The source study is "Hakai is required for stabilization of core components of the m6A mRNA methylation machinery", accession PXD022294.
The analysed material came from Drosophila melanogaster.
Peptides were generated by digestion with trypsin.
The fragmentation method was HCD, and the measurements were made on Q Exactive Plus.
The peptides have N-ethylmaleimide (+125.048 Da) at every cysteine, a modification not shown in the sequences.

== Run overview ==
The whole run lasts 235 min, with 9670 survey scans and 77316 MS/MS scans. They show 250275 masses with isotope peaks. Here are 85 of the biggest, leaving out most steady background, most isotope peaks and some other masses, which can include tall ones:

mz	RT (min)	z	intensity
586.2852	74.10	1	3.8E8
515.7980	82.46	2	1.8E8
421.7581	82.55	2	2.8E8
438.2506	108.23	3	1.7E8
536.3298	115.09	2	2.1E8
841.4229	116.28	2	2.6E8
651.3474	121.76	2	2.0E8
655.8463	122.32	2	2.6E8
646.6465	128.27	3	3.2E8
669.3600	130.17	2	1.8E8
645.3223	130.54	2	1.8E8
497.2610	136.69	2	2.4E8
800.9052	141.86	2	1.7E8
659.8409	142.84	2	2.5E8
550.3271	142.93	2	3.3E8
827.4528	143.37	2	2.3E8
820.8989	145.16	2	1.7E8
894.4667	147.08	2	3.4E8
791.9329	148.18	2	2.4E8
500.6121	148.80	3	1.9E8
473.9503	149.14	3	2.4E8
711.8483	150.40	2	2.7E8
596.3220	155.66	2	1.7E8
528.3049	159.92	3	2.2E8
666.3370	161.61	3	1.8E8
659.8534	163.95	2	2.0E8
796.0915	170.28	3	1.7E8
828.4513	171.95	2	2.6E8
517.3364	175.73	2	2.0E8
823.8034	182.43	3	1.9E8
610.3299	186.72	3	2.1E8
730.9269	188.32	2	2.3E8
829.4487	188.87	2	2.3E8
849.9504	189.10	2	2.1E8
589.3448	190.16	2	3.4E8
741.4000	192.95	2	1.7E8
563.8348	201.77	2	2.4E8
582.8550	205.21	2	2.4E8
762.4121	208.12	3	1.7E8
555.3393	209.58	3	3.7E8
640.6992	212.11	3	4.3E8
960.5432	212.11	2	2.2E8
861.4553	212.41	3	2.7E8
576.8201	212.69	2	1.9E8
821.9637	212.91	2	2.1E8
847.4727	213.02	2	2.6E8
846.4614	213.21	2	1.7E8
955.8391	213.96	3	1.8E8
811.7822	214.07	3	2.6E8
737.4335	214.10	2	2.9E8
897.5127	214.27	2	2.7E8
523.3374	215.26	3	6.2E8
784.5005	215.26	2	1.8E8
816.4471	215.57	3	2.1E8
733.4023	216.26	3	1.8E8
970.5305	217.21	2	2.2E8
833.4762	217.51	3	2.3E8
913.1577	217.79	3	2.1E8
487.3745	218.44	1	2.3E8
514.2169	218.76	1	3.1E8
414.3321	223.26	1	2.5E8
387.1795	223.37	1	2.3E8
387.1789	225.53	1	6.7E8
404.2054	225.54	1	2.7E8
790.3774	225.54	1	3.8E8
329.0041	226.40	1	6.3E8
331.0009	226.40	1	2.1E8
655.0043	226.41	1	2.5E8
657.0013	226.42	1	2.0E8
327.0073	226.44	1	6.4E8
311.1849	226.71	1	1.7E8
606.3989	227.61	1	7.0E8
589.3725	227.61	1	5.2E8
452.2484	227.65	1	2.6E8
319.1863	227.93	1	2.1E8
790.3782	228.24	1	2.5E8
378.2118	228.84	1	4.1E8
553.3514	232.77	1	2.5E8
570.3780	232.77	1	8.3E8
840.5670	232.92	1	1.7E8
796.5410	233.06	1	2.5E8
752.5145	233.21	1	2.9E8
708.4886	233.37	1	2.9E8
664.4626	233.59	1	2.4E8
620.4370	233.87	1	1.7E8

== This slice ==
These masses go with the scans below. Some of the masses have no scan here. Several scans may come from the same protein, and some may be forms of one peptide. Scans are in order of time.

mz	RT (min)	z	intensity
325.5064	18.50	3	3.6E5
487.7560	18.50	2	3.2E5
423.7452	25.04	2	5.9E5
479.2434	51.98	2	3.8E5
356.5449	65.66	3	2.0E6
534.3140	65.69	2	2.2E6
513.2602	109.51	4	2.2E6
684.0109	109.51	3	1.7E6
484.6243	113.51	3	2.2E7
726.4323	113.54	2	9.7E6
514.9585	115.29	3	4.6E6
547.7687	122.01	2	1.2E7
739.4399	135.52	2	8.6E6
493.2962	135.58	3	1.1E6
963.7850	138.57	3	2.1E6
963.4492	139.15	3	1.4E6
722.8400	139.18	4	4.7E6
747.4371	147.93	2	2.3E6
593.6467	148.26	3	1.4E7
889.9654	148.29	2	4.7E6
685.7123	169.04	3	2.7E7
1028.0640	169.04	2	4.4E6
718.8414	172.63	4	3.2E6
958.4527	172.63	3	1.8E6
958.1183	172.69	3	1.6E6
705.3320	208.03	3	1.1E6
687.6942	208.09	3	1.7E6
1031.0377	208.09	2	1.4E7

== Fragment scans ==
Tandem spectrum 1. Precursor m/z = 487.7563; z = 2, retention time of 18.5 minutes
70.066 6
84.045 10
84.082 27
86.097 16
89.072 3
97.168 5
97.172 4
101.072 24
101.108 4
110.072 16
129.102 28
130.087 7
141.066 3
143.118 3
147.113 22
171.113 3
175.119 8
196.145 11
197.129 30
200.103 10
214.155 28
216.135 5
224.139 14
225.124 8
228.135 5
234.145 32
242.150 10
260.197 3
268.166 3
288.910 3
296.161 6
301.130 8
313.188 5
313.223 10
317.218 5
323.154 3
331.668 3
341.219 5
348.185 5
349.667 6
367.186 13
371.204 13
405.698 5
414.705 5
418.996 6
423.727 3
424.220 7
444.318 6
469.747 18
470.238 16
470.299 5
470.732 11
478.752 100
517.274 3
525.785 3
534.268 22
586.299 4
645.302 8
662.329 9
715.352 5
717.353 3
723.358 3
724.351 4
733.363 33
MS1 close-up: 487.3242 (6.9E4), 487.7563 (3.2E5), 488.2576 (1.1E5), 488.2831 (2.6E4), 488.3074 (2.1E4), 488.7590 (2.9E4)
Fragment assignments: 147.11 -> y1 +K | 234.15 -> y2 +S | 371.20 -> y3 +H | 534.27 -> y4 +Y | 662.33 -> y5 +Q | 331.67 -> y5++ | 733.36 -> y6 +A | 367.19 -> y6++ | 423.73 -> y7++ +L | 242.15 -> b2 +QL | 313.19 -> b3 +A | 414.71 -> b7++ | 129.10 -> y1-H2O | 130.09 -> y1-NH3 | 216.14 -> y2-H2O | 645.30 -> y5-NH3 | 323.15 -> y5-NH3++ | 715.35 -> y6-H2O | 224.14 -> b2-H2O | 225.12 -> b2-NH3 | 296.16 -> b3-NH3 | 424.22 -> b4-NH3 | 586.30 -> b5-H2O | 723.36 -> b6-H2O | 405.70 -> b7-H2O++ | 101.07 -> a1 | 214.16 -> a2 | 478.75 -> prec-H2O++ | 200.10 -> internal AQ | 301.13 -> internal YH | 84.05 -> imm Q-NH3 | 84.08 -> imm K-NH3 | 86.10 -> imm L/I | 101.11 -> imm K | 110.07 -> imm H
Proposed peptide: QLAQYHSK (0.99)

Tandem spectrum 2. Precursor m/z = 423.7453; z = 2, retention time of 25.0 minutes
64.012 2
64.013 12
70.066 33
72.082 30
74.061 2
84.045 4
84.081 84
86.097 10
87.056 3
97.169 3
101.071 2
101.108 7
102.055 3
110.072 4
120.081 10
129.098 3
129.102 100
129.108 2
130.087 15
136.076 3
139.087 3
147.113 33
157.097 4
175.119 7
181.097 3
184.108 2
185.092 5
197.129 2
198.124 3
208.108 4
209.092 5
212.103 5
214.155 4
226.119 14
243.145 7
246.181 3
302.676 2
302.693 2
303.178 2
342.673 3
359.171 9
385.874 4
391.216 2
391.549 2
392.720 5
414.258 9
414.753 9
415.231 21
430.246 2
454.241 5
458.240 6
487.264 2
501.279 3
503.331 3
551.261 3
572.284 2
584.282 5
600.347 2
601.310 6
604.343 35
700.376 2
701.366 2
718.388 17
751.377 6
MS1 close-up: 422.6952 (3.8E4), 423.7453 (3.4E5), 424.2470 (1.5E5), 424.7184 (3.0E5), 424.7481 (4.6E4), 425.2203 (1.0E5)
Fragment assignments: 147.11 -> y1 +K | 246.18 -> y2 +V | 604.34 -> y5 +PNF | 302.68 -> y5++ | 718.39 -> y6 +N | 243.15 -> b2 +KN | 454.24 -> b4 +PN | 601.31 -> b5 +F | 700.38 -> b6 +V | 129.10 -> y1-H2O | 130.09 -> y1-NH3 | 701.37 -> y6-NH3 | 226.12 -> b2-NH3 | 584.28 -> b5-NH3 | 101.11 -> a1 | 415.23 -> prec-NH3++ | 184.11 -> internal NP-CO | 212.10 -> internal NP | 359.17 -> internal PNF | 458.24 -> internal PNFV | 70.07 -> imm P | 72.08 -> imm V | 84.08 -> imm K-NH3 | 87.06 -> imm N | 120.08 -> imm F
Proposed peptide: KNPNFVK (0.99)

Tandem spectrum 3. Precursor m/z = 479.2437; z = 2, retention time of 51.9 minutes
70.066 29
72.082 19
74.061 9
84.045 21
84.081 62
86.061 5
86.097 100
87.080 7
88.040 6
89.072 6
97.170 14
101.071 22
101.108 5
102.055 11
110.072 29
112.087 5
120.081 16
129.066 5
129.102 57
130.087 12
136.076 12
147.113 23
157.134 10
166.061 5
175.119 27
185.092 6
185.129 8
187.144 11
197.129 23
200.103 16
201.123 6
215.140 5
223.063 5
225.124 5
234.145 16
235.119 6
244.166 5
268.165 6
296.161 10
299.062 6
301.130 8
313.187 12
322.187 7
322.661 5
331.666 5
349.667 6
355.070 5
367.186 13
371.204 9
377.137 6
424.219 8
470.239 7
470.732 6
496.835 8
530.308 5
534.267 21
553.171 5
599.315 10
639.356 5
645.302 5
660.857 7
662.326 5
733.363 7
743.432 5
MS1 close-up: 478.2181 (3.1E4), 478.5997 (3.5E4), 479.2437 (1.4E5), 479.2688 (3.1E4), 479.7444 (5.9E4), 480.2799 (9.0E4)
Relative to scan 1, this peptide measures about 17.03 Da lighter. The peaks in common include that scan's y1, y2, y3, y4, y5, y5++, y6 and y6++. Moved by the same mass: that scan's b2 to 225.12, b3 to 296.16.
Fragment assignments: 147.11 -> y1 +K | 234.15 -> y2 +S | 371.20 -> y3 +H | 534.27 -> y4 +Y | 662.33 -> y5 +Q | 331.67 -> y5++ | 733.36 -> y6 +A | 367.19 -> y6++ | 225.12 -> b2 +[Gln->pyro-Glu]-QL | 296.16 -> b3 +A | 424.22 -> b4 +Q | 129.10 -> y1-H2O | 130.09 -> y1-NH3 | 645.30 -> y5-NH3 | 322.66 -> y5-H2O++ | 84.05 -> a1 | 197.13 -> a2 | 268.17 -> a3 | 470.24 -> prec-H2O++ | 470.73 -> prec-NH3++ | 157.13 -> internal LA-CO | 185.13 -> internal LA | 200.10 -> internal AQ | 301.13 -> internal YH | 313.19 -> internal LAQ | 84.08 -> imm K-NH3 | 86.10 -> imm L/I | 101.07 -> imm Q | 101.11 -> imm K | 110.07 -> imm H | 136.08 -> imm Y
Proposed peptide: [Gln->pyro-Glu]-QLAQYHSK (0.99)

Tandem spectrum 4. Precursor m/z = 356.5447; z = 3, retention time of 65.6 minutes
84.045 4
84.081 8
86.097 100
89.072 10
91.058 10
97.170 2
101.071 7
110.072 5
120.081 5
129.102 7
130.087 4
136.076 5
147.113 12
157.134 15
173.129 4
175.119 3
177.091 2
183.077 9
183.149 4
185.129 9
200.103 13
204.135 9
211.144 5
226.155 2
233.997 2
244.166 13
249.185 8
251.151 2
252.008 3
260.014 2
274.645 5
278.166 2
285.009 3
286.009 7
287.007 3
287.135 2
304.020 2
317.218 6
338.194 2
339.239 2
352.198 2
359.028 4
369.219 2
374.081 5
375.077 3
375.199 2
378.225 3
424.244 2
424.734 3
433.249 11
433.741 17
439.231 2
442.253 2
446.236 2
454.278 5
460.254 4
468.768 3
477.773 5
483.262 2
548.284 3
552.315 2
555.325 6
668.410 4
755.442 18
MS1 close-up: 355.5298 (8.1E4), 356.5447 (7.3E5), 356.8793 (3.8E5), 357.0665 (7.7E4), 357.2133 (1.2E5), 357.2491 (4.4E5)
Fragment assignments: 147.11 -> y1 +K | 204.14 -> y2 +G | 317.22 -> y3 +L | 454.28 -> y4 +H | 555.33 -> y5 +T | 278.17 -> y5++ | 668.41 -> y6 +L | 755.44 -> y7 +S | 378.23 -> y7++ | 442.25 -> y8++ +Q | 477.77 -> y9++ +A | 185.13 -> b2 +IA | 129.10 -> y1-H2O | 130.09 -> y1-NH3 | 369.22 -> y7-H2O++ | 433.25 -> y8-H2O++ | 433.74 -> y8-NH3++ | 468.77 -> y9-H2O++ | 157.13 -> a2 | 200.10 -> internal AQ | 251.15 -> internal HL | 287.14 -> internal AQS | 352.20 -> internal LTH | 439.23 -> internal SLTH | 84.05 -> imm Q-NH3 | 84.08 -> imm K-NH3 | 86.10 -> imm L/I | 101.07 -> imm Q | 110.07 -> imm H
Proposed peptide: IAQSLTHLGK (0.99)

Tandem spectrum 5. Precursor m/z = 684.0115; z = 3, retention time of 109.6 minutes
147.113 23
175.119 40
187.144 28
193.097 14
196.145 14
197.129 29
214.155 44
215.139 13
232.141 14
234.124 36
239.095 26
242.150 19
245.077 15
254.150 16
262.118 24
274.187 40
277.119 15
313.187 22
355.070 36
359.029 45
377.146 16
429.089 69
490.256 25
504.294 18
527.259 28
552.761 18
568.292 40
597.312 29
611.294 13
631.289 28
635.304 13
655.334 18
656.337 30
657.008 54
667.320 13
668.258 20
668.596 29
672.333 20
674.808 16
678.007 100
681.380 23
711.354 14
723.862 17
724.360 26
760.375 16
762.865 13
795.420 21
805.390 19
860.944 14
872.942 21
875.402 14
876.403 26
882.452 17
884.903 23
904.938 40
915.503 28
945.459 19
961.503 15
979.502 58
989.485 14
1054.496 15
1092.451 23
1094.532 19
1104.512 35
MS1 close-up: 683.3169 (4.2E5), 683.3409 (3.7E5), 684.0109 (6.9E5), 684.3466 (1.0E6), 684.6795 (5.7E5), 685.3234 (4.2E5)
Relative to scan 1, this peptide measures about 1075.51 Da heavier. Recurring here: that scan's b2 and b3. Shifted by that mass, divided by the ion's charge: that scan's y6++ to 904.94 (y15++ here).
Fragment assignments: 175.12 -> y1 +R | 274.19 -> y2 +V | 568.29 -> y4 +FM[Oxidation] | 681.38 -> y5 +L | 795.42 -> y6 +N | 882.45 -> y7 +S | 979.50 -> y8 +P | 490.26 -> y8++ | 1094.53 -> y9 +D | 655.33 -> y11++ +SK | 723.86 -> y12++ +H | 805.39 -> y13++ +Y | 904.94 -> y15++ +AQ | 242.15 -> b2 +QL | 313.19 -> b3 +A | 504.29 -> y4-CH4SO | 915.50 -> y8-CH4SO | 872.94 -> y15-CH4SO++ | 1054.50 -> b9-NH3 | 527.26 -> b9-H2O++ | 214.16 -> a2 | 678.01 -> prec-H2O+++ | 724.36 -> y12++ 13C
Proposed peptide: QLAQYHSKDPSNLFM[Oxidation]VR (0.99)

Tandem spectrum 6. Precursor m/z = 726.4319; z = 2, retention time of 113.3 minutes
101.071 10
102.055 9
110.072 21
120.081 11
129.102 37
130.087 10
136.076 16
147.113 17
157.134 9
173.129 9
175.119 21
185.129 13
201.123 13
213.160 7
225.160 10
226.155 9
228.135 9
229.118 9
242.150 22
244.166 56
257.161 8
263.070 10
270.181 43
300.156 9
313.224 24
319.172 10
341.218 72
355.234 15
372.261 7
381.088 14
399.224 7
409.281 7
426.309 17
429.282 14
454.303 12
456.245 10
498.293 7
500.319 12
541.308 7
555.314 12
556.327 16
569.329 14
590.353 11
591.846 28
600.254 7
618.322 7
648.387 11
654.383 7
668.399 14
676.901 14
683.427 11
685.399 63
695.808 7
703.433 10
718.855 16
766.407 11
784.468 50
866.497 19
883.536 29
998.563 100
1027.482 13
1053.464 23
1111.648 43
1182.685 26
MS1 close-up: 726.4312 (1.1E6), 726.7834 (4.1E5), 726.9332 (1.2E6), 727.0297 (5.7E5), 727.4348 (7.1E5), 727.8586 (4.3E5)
Fragment assignments: 147.11 -> y1 +K | 244.17 -> y2 +P | 372.26 -> y3 +K | 429.28 -> y4 +G | 500.32 -> y5 +A | 685.40 -> y7 +GQ | 784.47 -> y8 +V | 883.54 -> y9 +V | 998.56 -> y10 +D | 1111.65 -> y11 +I | 556.33 -> y11++ | 1182.69 -> y12 +A | 591.85 -> y12++ | 648.39 -> y13++ +I | 676.90 -> y14++ +G | 270.18 -> b3 +VGI | 341.22 -> b4 +A | 454.30 -> b5 +I | 569.33 -> b6 +D | 668.40 -> b7 +V | 130.09 -> y1-NH3 | 226.16 -> y2-H2O | 355.23 -> y3-NH3 | 129.10 -> a2 | 313.22 -> a4 | 426.31 -> a5 | 157.13 -> internal IA-CO | 185.13 -> internal IA | 201.12 -> internal ID-CO | 229.12 -> internal ID | 242.15 -> internal GIA | 257.16 -> internal AGK | 300.16 -> internal AID | 399.22 -> internal AIDV | 101.07 -> imm Q
Proposed peptide: VGIAIDVVGQAGKPK (0.99)

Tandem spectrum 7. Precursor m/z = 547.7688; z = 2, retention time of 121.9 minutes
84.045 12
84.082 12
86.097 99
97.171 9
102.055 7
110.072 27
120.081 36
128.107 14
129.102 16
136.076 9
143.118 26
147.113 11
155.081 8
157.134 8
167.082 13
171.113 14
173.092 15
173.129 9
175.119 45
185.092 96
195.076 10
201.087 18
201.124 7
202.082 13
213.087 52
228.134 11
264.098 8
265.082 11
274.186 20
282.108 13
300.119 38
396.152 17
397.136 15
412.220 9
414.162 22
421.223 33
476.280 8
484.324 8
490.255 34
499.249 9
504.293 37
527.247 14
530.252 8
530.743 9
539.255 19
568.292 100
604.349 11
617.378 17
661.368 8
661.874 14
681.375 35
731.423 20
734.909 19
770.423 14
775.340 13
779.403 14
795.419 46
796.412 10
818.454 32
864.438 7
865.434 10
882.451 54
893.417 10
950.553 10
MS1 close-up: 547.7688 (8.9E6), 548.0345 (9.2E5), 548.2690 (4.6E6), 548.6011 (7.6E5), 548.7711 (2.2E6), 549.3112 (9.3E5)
Compared with scan 5, this peptide measures about 955.49 Da lighter. Shared peaks include scan 5's y1, y2, y4, y5, y6, y7 and y8++.
Fragment assignments: 175.12 -> y1 +R | 274.19 -> y2 +V | 421.22 -> y3 +M[Oxidation] | 568.29 -> y4 +F | 681.38 -> y5 +L | 795.42 -> y6 +N | 882.45 -> y7 +S | 490.26 -> y8++ +P | 213.09 -> b2 +DP | 300.12 -> b3 +S | 414.16 -> b4 +N | 527.25 -> b5 +L | 504.29 -> y4-CH4SO | 617.38 -> y5-CH4SO | 731.42 -> y6-CH4SO | 818.45 -> y7-CH4SO | 864.44 -> y7-H2O | 195.08 -> b2-H2O | 282.11 -> b3-H2O | 396.15 -> b4-H2O | 397.14 -> b4-NH3 | 185.09 -> a2 | 499.25 -> a5 | 539.26 -> prec-NH3++ | 202.08 -> internal SN | 228.13 -> internal NL | 412.22 -> internal PSNL | 86.10 -> imm L/I | 120.08 -> imm F
Proposed peptide: DPSNLFM[Oxidation]VR (0.99)

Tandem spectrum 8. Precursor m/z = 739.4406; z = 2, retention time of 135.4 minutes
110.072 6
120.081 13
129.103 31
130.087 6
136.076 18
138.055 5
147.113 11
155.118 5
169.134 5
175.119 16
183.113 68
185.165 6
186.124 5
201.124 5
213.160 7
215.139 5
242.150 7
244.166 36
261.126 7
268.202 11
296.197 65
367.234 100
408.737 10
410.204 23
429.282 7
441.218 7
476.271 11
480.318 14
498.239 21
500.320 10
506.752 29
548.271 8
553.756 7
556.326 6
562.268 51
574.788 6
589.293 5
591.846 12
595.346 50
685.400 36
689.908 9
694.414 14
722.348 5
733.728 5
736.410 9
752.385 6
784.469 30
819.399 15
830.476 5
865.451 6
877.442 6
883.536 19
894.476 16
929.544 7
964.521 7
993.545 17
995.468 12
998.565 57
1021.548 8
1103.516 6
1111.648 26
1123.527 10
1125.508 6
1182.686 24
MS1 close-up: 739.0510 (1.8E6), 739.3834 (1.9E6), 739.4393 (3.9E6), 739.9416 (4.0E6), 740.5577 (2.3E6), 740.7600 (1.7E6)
Relative to scan 6, the neutral mass is about 26.02 Da heavier. The peaks in common include scan 6's y7, y8, y9, y10, y11, y11++, y12 and y12++. Moved by the same mass: that scan's b3 to 296.20, b4 to 367.23, b5 to 480.32, b6 to 595.35, b7 to 694.41.
Fragment assignments: 147.11 -> y1 +K | 244.17 -> y2 +P | 429.28 -> y4 +GK | 500.32 -> y5 +A | 685.40 -> y7 +GQ | 784.47 -> y8 +V | 883.54 -> y9 +V | 998.57 -> y10 +D | 1111.65 -> y11 +I | 556.33 -> y11++ | 1182.69 -> y12 +A | 591.85 -> y12++ | 183.11 -> b2 +[Delta:H(2)C(2)]-VG | 296.20 -> b3 +I | 367.23 -> b4 +A | 480.32 -> b5 +I | 595.35 -> b6 +D | 694.41 -> b7 +V | 129.10 -> y1-H2O | 130.09 -> y1-NH3 | 155.12 -> a2 | 268.20 -> a3 | 186.12 -> internal GK | 242.15 -> internal GIA
Proposed peptide: [Delta:H(2)C(2)]-VGIAIDVVGQAGKPK (0.85)

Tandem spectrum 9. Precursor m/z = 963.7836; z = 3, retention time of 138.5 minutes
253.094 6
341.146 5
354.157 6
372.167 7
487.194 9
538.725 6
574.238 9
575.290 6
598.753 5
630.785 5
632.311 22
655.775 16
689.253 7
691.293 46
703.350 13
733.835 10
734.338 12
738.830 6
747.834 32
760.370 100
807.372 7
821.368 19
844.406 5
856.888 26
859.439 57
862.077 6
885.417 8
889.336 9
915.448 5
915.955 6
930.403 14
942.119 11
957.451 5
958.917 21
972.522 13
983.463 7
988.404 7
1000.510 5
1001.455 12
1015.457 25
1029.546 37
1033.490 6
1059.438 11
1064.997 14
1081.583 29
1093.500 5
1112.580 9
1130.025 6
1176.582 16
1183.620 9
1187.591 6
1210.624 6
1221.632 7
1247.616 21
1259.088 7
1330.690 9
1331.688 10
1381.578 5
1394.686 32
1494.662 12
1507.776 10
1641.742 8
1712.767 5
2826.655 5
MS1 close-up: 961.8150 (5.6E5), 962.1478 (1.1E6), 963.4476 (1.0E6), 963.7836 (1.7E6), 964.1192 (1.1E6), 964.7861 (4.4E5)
Fragment assignments: 575.29 -> y5 | 632.31 -> y6 +G | 703.35 -> y7 +A | 760.37 -> y8 +G | 859.44 -> y9 +V | 972.52 -> y10 +L | 1029.55 -> y11 +G | 1176.58 -> y12 +M[Oxidation] | 1247.62 -> y13 +A | 1394.69 -> y14 +F | 1507.78 -> y15 +I | 1000.51 -> y20++ | 1259.09 -> y25++ | 885.42 -> y26+++ +H | 372.17 -> b3 +FSH | 487.19 -> b4 +D | 689.25 -> b6 +SD | 889.34 -> b8 +AE | 988.40 -> b9 +V | 1059.44 -> b10 +A | 598.75 -> b11++ +H | 655.78 -> b12++ +N | 1381.58 -> b13 +A | 691.29 -> b13++ | 1494.66 -> b14 +I | 747.83 -> b14++ | 1641.74 -> b15 +F | 821.37 -> b15++ | 1712.77 -> b16 +A | 856.89 -> b16++ | 930.40 -> b17++ +M[Oxidation] | 958.92 -> b18++ +G | 1015.46 -> b19++ +L | 1065.00 -> b20++ +V | 1093.50 -> b21++ +G | 1112.58 -> y12-CH4SO | 1183.62 -> y13-CH4SO | 1330.69 -> y14-CH4SO | 354.16 -> b3-H2O | 738.83 -> b14-H2O++ | 942.12 -> prec-CH4SO+++ | 957.45 -> prec-H2O+++ | 253.09 -> internal HD | 1331.69 -> y14-CH4SO 13C
Proposed peptide: FSHDSDAEVAHNAIFAM[Oxidation]GLVGAGTNNAR as its M+1 isotope (0.99)

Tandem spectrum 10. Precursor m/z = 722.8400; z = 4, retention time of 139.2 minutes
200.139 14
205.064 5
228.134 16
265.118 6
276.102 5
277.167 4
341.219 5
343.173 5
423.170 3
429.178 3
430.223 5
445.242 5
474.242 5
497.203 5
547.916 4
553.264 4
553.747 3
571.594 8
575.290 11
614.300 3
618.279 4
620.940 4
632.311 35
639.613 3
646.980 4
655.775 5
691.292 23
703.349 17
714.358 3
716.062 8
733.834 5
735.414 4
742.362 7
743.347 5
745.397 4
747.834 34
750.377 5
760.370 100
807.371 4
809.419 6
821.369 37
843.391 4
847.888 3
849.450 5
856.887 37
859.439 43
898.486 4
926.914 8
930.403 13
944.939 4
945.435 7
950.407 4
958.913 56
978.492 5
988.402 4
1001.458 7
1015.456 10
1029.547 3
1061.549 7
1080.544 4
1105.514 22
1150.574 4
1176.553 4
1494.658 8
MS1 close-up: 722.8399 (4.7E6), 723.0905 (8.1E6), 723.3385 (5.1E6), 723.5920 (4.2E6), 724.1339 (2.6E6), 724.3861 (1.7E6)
Fragment assignments: 474.24 -> y4 | 575.29 -> y5 +T | 632.31 -> y6 +G | 703.35 -> y7 +A | 760.37 -> y8 +G | 859.44 -> y9 +V | 430.22 -> y9++ | 1029.55 -> y11 +GL | 988.40 -> b9 | 655.78 -> b12++ +AHN | 691.29 -> b13++ +A | 1494.66 -> b14 +I | 747.83 -> b14++ | 821.37 -> b15++ +F | 547.92 -> b15+++ | 856.89 -> b16++ +A | 571.59 -> b16+++ | 930.40 -> b17++ +M[Oxidation] | 958.91 -> b18++ +G | 639.61 -> b18+++ | 1015.46 -> b19++ +L | 343.17 -> y3-NH3 | 614.30 -> y6-H2O | 742.36 -> y8-H2O | 743.35 -> y8-NH3 | 847.89 -> b16-H2O++ | 950.41 -> b18-NH3++ | 205.06 -> internal M[Oxidation]G | 228.13 -> internal VGA | 276.10 -> internal AM[Oxidation]G | 341.22 -> internal LVGA | 423.17 -> internal FAM[Oxidation]G
Proposed peptide: FSHDSDAEVAHNAIFAM[Oxidation]GLVGAGTNNAR (0.99)

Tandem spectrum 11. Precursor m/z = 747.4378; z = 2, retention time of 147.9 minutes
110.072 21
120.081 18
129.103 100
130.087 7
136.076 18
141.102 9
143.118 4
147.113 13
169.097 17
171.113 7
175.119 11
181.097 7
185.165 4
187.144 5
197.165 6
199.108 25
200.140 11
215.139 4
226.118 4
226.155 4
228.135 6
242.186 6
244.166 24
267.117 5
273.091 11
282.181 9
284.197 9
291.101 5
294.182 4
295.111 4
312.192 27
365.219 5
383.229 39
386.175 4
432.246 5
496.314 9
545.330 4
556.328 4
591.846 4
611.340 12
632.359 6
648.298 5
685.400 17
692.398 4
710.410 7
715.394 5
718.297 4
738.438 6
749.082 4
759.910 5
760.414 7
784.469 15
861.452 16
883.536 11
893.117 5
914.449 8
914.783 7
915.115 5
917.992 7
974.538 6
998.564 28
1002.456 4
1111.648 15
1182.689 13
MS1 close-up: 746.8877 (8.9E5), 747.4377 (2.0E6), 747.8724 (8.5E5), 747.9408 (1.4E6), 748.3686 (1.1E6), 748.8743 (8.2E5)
Compared with scan 6, this peptide measures about 42.01 Da heavier. Shared peaks include scan 6's y7, y8, y9, y10, y11, y11++, y12 and y12++. Moved by the same mass: scan 6's b3 to 312.19, b4 to 383.23, b5 to 496.31, b6 to 611.34, b7 to 710.41.
Fragment assignments: 147.11 -> y1 +K | 244.17 -> y2 +P | 685.40 -> y7 | 784.47 -> y8 +V | 883.54 -> y9 +V | 998.56 -> y10 +D | 1111.65 -> y11 +I | 556.33 -> y11++ | 1182.69 -> y12 +A | 591.85 -> y12++ | 199.11 -> b2 +[Acetyl]-VG | 312.19 -> b3 +I | 383.23 -> b4 +A | 496.31 -> b5 +I | 611.34 -> b6 +D | 710.41 -> b7 +V | 129.10 -> y1-H2O | 130.09 -> y1-NH3 | 226.16 -> y2-H2O | 181.10 -> b2-H2O | 294.18 -> b3-H2O | 365.22 -> b4-H2O | 692.40 -> b7-H2O | 171.11 -> a2 | 284.20 -> a3 | 738.44 -> prec-H2O++
Proposed peptide: [Acetyl]-VGIAIDVVGQAGKPK (0.85)

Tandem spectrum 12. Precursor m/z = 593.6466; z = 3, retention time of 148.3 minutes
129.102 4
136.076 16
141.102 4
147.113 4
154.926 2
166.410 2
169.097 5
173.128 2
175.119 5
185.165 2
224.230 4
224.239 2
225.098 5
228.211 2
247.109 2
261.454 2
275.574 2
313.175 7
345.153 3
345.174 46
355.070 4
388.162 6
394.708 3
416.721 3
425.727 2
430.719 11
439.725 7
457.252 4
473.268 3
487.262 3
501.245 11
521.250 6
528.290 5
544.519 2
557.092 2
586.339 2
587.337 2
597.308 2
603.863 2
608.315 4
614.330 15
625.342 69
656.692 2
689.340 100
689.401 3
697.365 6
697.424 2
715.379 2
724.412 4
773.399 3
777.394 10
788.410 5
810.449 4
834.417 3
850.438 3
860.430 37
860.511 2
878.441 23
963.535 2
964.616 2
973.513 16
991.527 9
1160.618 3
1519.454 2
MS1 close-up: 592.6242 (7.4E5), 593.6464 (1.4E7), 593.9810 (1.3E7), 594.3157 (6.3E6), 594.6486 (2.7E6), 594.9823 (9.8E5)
Fragment assignments: 175.12 -> y1 +R | 521.25 -> y4 +M[Oxidation]QA | 689.34 -> y6 +PA | 345.17 -> y6++ | 788.41 -> y7 +V | 394.71 -> y7++ | 225.10 -> b2 +SH | 388.16 -> b3 +Y | 501.25 -> b4 +L | 614.33 -> b5 +L | 777.39 -> b6 +Y | 878.44 -> b7 +T | 439.73 -> b7++ | 991.53 -> b8 +L | 457.25 -> y4-CH4SO | 528.29 -> y5-CH4SO | 625.34 -> y6-CH4SO | 313.18 -> y6-CH4SO++ | 724.41 -> y7-CH4SO | 860.43 -> b7-H2O | 430.72 -> b7-H2O++ | 973.51 -> b8-H2O | 487.26 -> b8-H2O++ | 963.54 -> a8 | 141.10 -> internal PA-CO | 169.10 -> internal PA | 136.08 -> imm Y
Proposed peptide: SHYLLYTLVPAM[Oxidation]QAR (0.99)

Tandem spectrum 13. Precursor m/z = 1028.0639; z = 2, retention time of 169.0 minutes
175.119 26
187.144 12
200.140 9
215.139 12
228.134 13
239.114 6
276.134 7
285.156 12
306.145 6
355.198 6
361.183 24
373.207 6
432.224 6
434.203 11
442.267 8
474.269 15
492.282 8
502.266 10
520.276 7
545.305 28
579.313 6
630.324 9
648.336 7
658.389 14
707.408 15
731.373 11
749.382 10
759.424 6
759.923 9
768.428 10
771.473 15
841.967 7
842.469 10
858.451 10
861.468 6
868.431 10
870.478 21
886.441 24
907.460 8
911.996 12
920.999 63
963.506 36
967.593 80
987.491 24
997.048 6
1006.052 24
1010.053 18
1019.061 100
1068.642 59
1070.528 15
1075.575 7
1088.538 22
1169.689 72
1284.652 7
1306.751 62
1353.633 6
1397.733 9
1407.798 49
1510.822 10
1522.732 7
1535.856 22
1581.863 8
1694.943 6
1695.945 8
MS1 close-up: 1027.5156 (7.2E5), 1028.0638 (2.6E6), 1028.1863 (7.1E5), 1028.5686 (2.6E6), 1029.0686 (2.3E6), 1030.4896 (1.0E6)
Fragment assignments: 175.12 -> y1 +R | 361.18 -> y3 +GE | 474.27 -> y4 +I | 545.31 -> y5 +A | 658.39 -> y6 +L | 771.47 -> y7 +L | 967.59 -> y9 +PV | 1068.64 -> y10 +T | 1169.69 -> y11 +T | 1306.75 -> y12 +H | 1407.80 -> y13 +T | 1535.86 -> y14 +Q | 768.43 -> y14++ | 841.97 -> y15++ +F | 870.48 -> y16++ +G | 921.00 -> y17++ +T | 215.14 -> b2 +TI | 373.21 -> b4 +TG | 520.28 -> b5 +F | 648.34 -> b6 +Q | 749.38 -> b7 +T | 886.44 -> b8 +H | 987.49 -> b9 +T | 1088.54 -> b10 +T | 1284.65 -> b12 +PV | 1397.73 -> b13 +L | 1510.82 -> b14 +L | 1581.86 -> b15 +A | 1694.94 -> b16 +I | 759.42 -> y14-H2O++ | 759.92 -> y14-NH3++ | 861.47 -> y16-H2O++ | 912.00 -> y17-H2O++ | 355.20 -> b4-H2O | 502.27 -> b5-H2O | 630.32 -> b6-H2O | 731.37 -> b7-H2O | 868.43 -> b8-H2O | 1070.53 -> b10-H2O | 187.14 -> a2 | 492.28 -> a5 | 858.45 -> a8 | 1019.06 -> prec-H2O++ | 239.11 -> internal TH | 276.13 -> internal FQ | 306.15 -> internal TGF | 434.20 -> internal TGFQ | 842.47 -> y15++ 13C | 1695.95 -> b16 13C
Proposed peptide: TITGFQTHTTPVLLAIGER (0.99)

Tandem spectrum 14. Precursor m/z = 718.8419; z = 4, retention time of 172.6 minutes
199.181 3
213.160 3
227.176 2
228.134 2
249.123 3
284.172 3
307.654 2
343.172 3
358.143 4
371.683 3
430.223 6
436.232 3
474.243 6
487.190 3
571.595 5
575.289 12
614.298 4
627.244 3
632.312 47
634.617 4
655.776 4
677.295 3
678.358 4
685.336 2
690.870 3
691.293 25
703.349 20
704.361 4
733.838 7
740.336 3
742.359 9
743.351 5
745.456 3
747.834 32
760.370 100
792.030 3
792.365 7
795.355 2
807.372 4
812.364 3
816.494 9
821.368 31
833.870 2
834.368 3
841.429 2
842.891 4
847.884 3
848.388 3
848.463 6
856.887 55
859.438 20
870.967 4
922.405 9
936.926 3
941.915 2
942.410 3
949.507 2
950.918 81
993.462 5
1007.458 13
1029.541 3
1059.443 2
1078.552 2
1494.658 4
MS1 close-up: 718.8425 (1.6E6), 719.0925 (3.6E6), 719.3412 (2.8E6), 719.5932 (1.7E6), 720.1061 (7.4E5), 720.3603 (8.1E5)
Compared with scan 10, the neutral mass is about 15.99 Da lighter. Shared peaks include that scan's y4, y5, y6, y7, y8, y9, y9++ and y11. Moved by the same mass, divided by the ion's charge: that scan's b17++ to 922.41, b18++ to 950.92, b19++ to 1007.46.
Fragment assignments: 474.24 -> y4 | 575.29 -> y5 +T | 632.31 -> y6 +G | 703.35 -> y7 +A | 760.37 -> y8 +G | 859.44 -> y9 +V | 430.22 -> y9++ | 1029.54 -> y11 +GL | 487.19 -> b4 | 1059.44 -> b10 | 655.78 -> b12++ +HN | 691.29 -> b13++ +A | 1494.66 -> b14 +I | 747.83 -> b14++ | 821.37 -> b15++ +F | 856.89 -> b16++ +A | 571.60 -> b16+++ | 922.41 -> b17++ +M | 950.92 -> b18++ +G | 1007.46 -> b19++ +L | 343.17 -> y3-NH3 | 614.30 -> y6-H2O | 307.65 -> y6-H2O++ | 685.34 -> y7-H2O | 742.36 -> y8-H2O | 371.68 -> y8-H2O++ | 841.43 -> y9-H2O | 812.36 -> b15-H2O++ | 847.88 -> b16-H2O++ | 941.92 -> b18-H2O++ | 942.41 -> b18-NH3++ | 213.16 -> internal LV | 228.13 -> internal VGA | 436.23 -> internal HNAI | 848.39 -> b16-H2O++ 13C
Proposed peptide: FSHDSDAEVAHNAIFAMGLVGAGTNNAR (0.99)

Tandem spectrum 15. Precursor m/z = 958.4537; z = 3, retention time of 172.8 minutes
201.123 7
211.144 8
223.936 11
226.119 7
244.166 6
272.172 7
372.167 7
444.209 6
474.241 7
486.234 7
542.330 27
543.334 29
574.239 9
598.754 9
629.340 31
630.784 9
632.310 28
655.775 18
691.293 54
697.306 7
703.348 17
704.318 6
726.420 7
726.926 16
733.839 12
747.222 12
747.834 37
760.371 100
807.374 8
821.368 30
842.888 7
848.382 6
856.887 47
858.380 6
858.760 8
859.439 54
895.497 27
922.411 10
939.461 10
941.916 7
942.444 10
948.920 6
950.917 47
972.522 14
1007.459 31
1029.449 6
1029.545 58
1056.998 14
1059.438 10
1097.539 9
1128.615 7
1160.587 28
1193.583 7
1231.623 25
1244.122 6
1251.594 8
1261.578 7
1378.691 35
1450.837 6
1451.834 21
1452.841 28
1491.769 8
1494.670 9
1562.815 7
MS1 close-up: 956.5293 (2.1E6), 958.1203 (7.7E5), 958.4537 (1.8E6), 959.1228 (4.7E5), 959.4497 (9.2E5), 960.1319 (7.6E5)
Fragment assignments: 474.24 -> y4 | 632.31 -> y6 +GT | 703.35 -> y7 +A | 760.37 -> y8 +G | 859.44 -> y9 +V | 972.52 -> y10 +L | 1029.55 -> y11 +G | 1160.59 -> y12 +M | 1231.62 -> y13 +A | 1378.69 -> y14 +F | 1491.77 -> y15 +I | 1562.82 -> y16 +A | 1193.58 -> y24++ | 372.17 -> b3 +FSH | 1059.44 -> b10 | 598.75 -> b11++ +H | 655.78 -> b12++ +N | 691.29 -> b13++ +A | 1494.67 -> b14 +I | 747.83 -> b14++ | 821.37 -> b15++ +F | 856.89 -> b16++ +A | 922.41 -> b17++ +M | 950.92 -> b18++ +G | 1007.46 -> b19++ +L | 1057.00 -> b20++ +V | 848.38 -> b16-NH3++ | 941.92 -> b18-H2O++
Proposed peptide: FSHDSDAEVAHNAIFAMGLVGAGTNNAR as its M+1 isotope (0.99)

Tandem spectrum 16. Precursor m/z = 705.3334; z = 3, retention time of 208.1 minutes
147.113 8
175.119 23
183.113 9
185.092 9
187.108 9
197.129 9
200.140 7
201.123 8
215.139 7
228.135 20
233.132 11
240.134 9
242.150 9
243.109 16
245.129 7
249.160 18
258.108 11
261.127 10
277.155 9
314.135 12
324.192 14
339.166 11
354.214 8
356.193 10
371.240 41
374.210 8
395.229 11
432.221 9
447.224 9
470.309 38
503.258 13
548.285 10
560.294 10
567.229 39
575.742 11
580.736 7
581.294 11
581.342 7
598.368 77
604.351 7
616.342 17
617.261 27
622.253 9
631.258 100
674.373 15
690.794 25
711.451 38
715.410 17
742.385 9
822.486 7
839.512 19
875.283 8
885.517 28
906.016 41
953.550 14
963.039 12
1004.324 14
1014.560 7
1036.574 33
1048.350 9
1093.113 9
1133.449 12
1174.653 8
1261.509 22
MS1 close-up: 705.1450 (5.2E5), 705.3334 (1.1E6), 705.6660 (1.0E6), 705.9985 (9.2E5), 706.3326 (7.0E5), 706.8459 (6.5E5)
Fragment assignments: 175.12 -> y1 +R | 371.24 -> y3 +PV | 470.31 -> y4 +V | 598.37 -> y5 +Q | 711.45 -> y6 +L | 839.51 -> y7 +Q | 953.55 -> y8 +N | 261.13 -> b2 +M[Oxidation]L | 374.21 -> b3 +I | 1048.35 -> b8 | 354.21 -> y3-NH3 | 581.34 -> y5-NH3 | 822.49 -> y7-NH3 | 197.13 -> b2-CH4SO | 233.13 -> a2 | 356.19 -> internal LNQ
Proposed peptide: M[Oxidation]LITFDEELNQLQVPVR + an iron(III) ion in place of three protons (+52.911 Da) (site open) (0.90)

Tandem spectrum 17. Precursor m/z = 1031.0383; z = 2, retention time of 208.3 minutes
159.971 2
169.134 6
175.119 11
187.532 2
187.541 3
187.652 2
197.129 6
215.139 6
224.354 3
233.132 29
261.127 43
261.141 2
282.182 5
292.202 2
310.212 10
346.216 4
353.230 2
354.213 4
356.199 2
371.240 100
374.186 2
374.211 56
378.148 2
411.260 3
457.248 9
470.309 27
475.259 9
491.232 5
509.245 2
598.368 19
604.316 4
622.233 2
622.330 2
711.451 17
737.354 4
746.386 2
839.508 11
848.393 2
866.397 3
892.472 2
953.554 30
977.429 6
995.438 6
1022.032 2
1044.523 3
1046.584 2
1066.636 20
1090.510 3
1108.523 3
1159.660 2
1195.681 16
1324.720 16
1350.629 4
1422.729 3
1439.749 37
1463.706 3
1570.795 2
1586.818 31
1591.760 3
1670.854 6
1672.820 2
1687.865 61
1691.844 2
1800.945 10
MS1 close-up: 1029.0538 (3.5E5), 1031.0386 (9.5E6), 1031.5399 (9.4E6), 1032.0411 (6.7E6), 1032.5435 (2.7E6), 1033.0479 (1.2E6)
Relative to scan 16, the neutral mass is about 52.92 Da lighter. The peaks in common include scan 16's b3, y1, y3, y4, y5, y6, y7 and y8. Moved by the same mass: scan 16's b8 to 995.44.
Fragment assignments: 175.12 -> y1 +R | 371.24 -> y3 +PV | 470.31 -> y4 +V | 598.37 -> y5 +Q | 711.45 -> y6 +L | 839.51 -> y7 +Q | 953.55 -> y8 +N | 1066.64 -> y9 +L | 1195.68 -> y10 +E | 1324.72 -> y11 +E | 1439.75 -> y12 +D | 1586.82 -> y13 +F | 1687.87 -> y14 +T | 1800.95 -> y15 +I | 261.13 -> b2 +M[Oxidation]L | 374.21 -> b3 +I | 475.26 -> b4 +T | 622.33 -> b5 +F | 737.35 -> b6 +D | 866.40 -> b7 +E | 995.44 -> b8 +E | 1108.52 -> b9 +L | 1350.63 -> b11 +NQ | 1463.71 -> b12 +L | 1591.76 -> b13 +Q | 353.23 -> y3-H2O | 354.21 -> y3-NH3 | 1422.73 -> y12-NH3 | 892.47 -> y15-NH3++ | 197.13 -> b2-CH4SO | 310.21 -> b3-CH4SO | 356.20 -> b3-H2O | 411.26 -> b4-CH4SO | 457.25 -> b4-H2O | 604.32 -> b5-H2O | 848.39 -> b7-H2O | 977.43 -> b8-H2O | 1044.52 -> b9-CH4SO | 1090.51 -> b9-H2O | 1672.82 -> b14-H2O | 233.13 -> a2 | 346.22 -> a3 | 1022.03 -> prec-H2O++ | 215.14 -> internal IT
Proposed peptide: M[Oxidation]LITFDEELNQLQVPVR (0.99)

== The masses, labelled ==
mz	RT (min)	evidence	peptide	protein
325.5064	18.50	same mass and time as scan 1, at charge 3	QLAQYHSK	Rpn1
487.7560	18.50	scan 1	QLAQYHSK	Rpn1
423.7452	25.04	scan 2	KNPNFVK	Rpn1
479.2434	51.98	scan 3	[Gln->pyro-Glu]-QLAQYHSK	Rpn1
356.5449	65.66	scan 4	IAQSLTHLGK	Rpn1
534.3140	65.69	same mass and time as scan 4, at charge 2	IAQSLTHLGK	Rpn1
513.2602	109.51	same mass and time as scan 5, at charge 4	QLAQYHSKDPSNLFM[Oxidation]VR	Rpn1
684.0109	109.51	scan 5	QLAQYHSKDPSNLFM[Oxidation]VR	Rpn1
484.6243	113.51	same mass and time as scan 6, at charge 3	VGIAIDVVGQAGKPK	Rpn1
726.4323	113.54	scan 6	VGIAIDVVGQAGKPK	Rpn1
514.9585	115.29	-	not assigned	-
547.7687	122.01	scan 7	DPSNLFM[Oxidation]VR	Rpn1
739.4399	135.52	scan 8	[Delta:H(2)C(2)]-VGIAIDVVGQAGKPK	Rpn1
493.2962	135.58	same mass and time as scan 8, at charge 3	[Delta:H(2)C(2)]-VGIAIDVVGQAGKPK	Rpn1
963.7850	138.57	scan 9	FSHDSDAEVAHNAIFAM[Oxidation]GLVGAGTNNAR as its M+1 isotope	Rpn1
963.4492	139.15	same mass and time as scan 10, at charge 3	FSHDSDAEVAHNAIFAM[Oxidation]GLVGAGTNNAR	Rpn1
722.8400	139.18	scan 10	FSHDSDAEVAHNAIFAM[Oxidation]GLVGAGTNNAR	Rpn1
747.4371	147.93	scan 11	[Acetyl]-VGIAIDVVGQAGKPK	Rpn1
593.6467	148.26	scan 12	SHYLLYTLVPAM[Oxidation]QAR	Rpn1
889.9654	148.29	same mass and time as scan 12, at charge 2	SHYLLYTLVPAM[Oxidation]QAR	Rpn1
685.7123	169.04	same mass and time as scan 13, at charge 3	TITGFQTHTTPVLLAIGER	Rpn1
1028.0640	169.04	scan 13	TITGFQTHTTPVLLAIGER	Rpn1
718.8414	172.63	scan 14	FSHDSDAEVAHNAIFAMGLVGAGTNNAR	Rpn1
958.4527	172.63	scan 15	FSHDSDAEVAHNAIFAMGLVGAGTNNAR as its M+1 isotope	Rpn1
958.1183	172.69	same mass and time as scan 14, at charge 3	FSHDSDAEVAHNAIFAMGLVGAGTNNAR	Rpn1
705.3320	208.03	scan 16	M[Oxidation]LITFDEELNQLQVPVR, carrying an iron(III) ion in place of three protons (+52.911 Da) at an undetermined site	Rpn1
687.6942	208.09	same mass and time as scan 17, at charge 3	M[Oxidation]LITFDEELNQLQVPVR	Rpn1
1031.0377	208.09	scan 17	M[Oxidation]LITFDEELNQLQVPVR	Rpn1

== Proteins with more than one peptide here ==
- Scans 1, 2, 3, 4, 5, 6, 7, 8, 9, 10, 11, 12, 13, 14, 15, 16 and 17: 10 peptides of 26S proteasome non-ATPase regulatory subunit 2 (Rpn1, Q9VW54). These scans cover residues 724-751, 758-784, 825-890 and 913-919 of its 919 residues.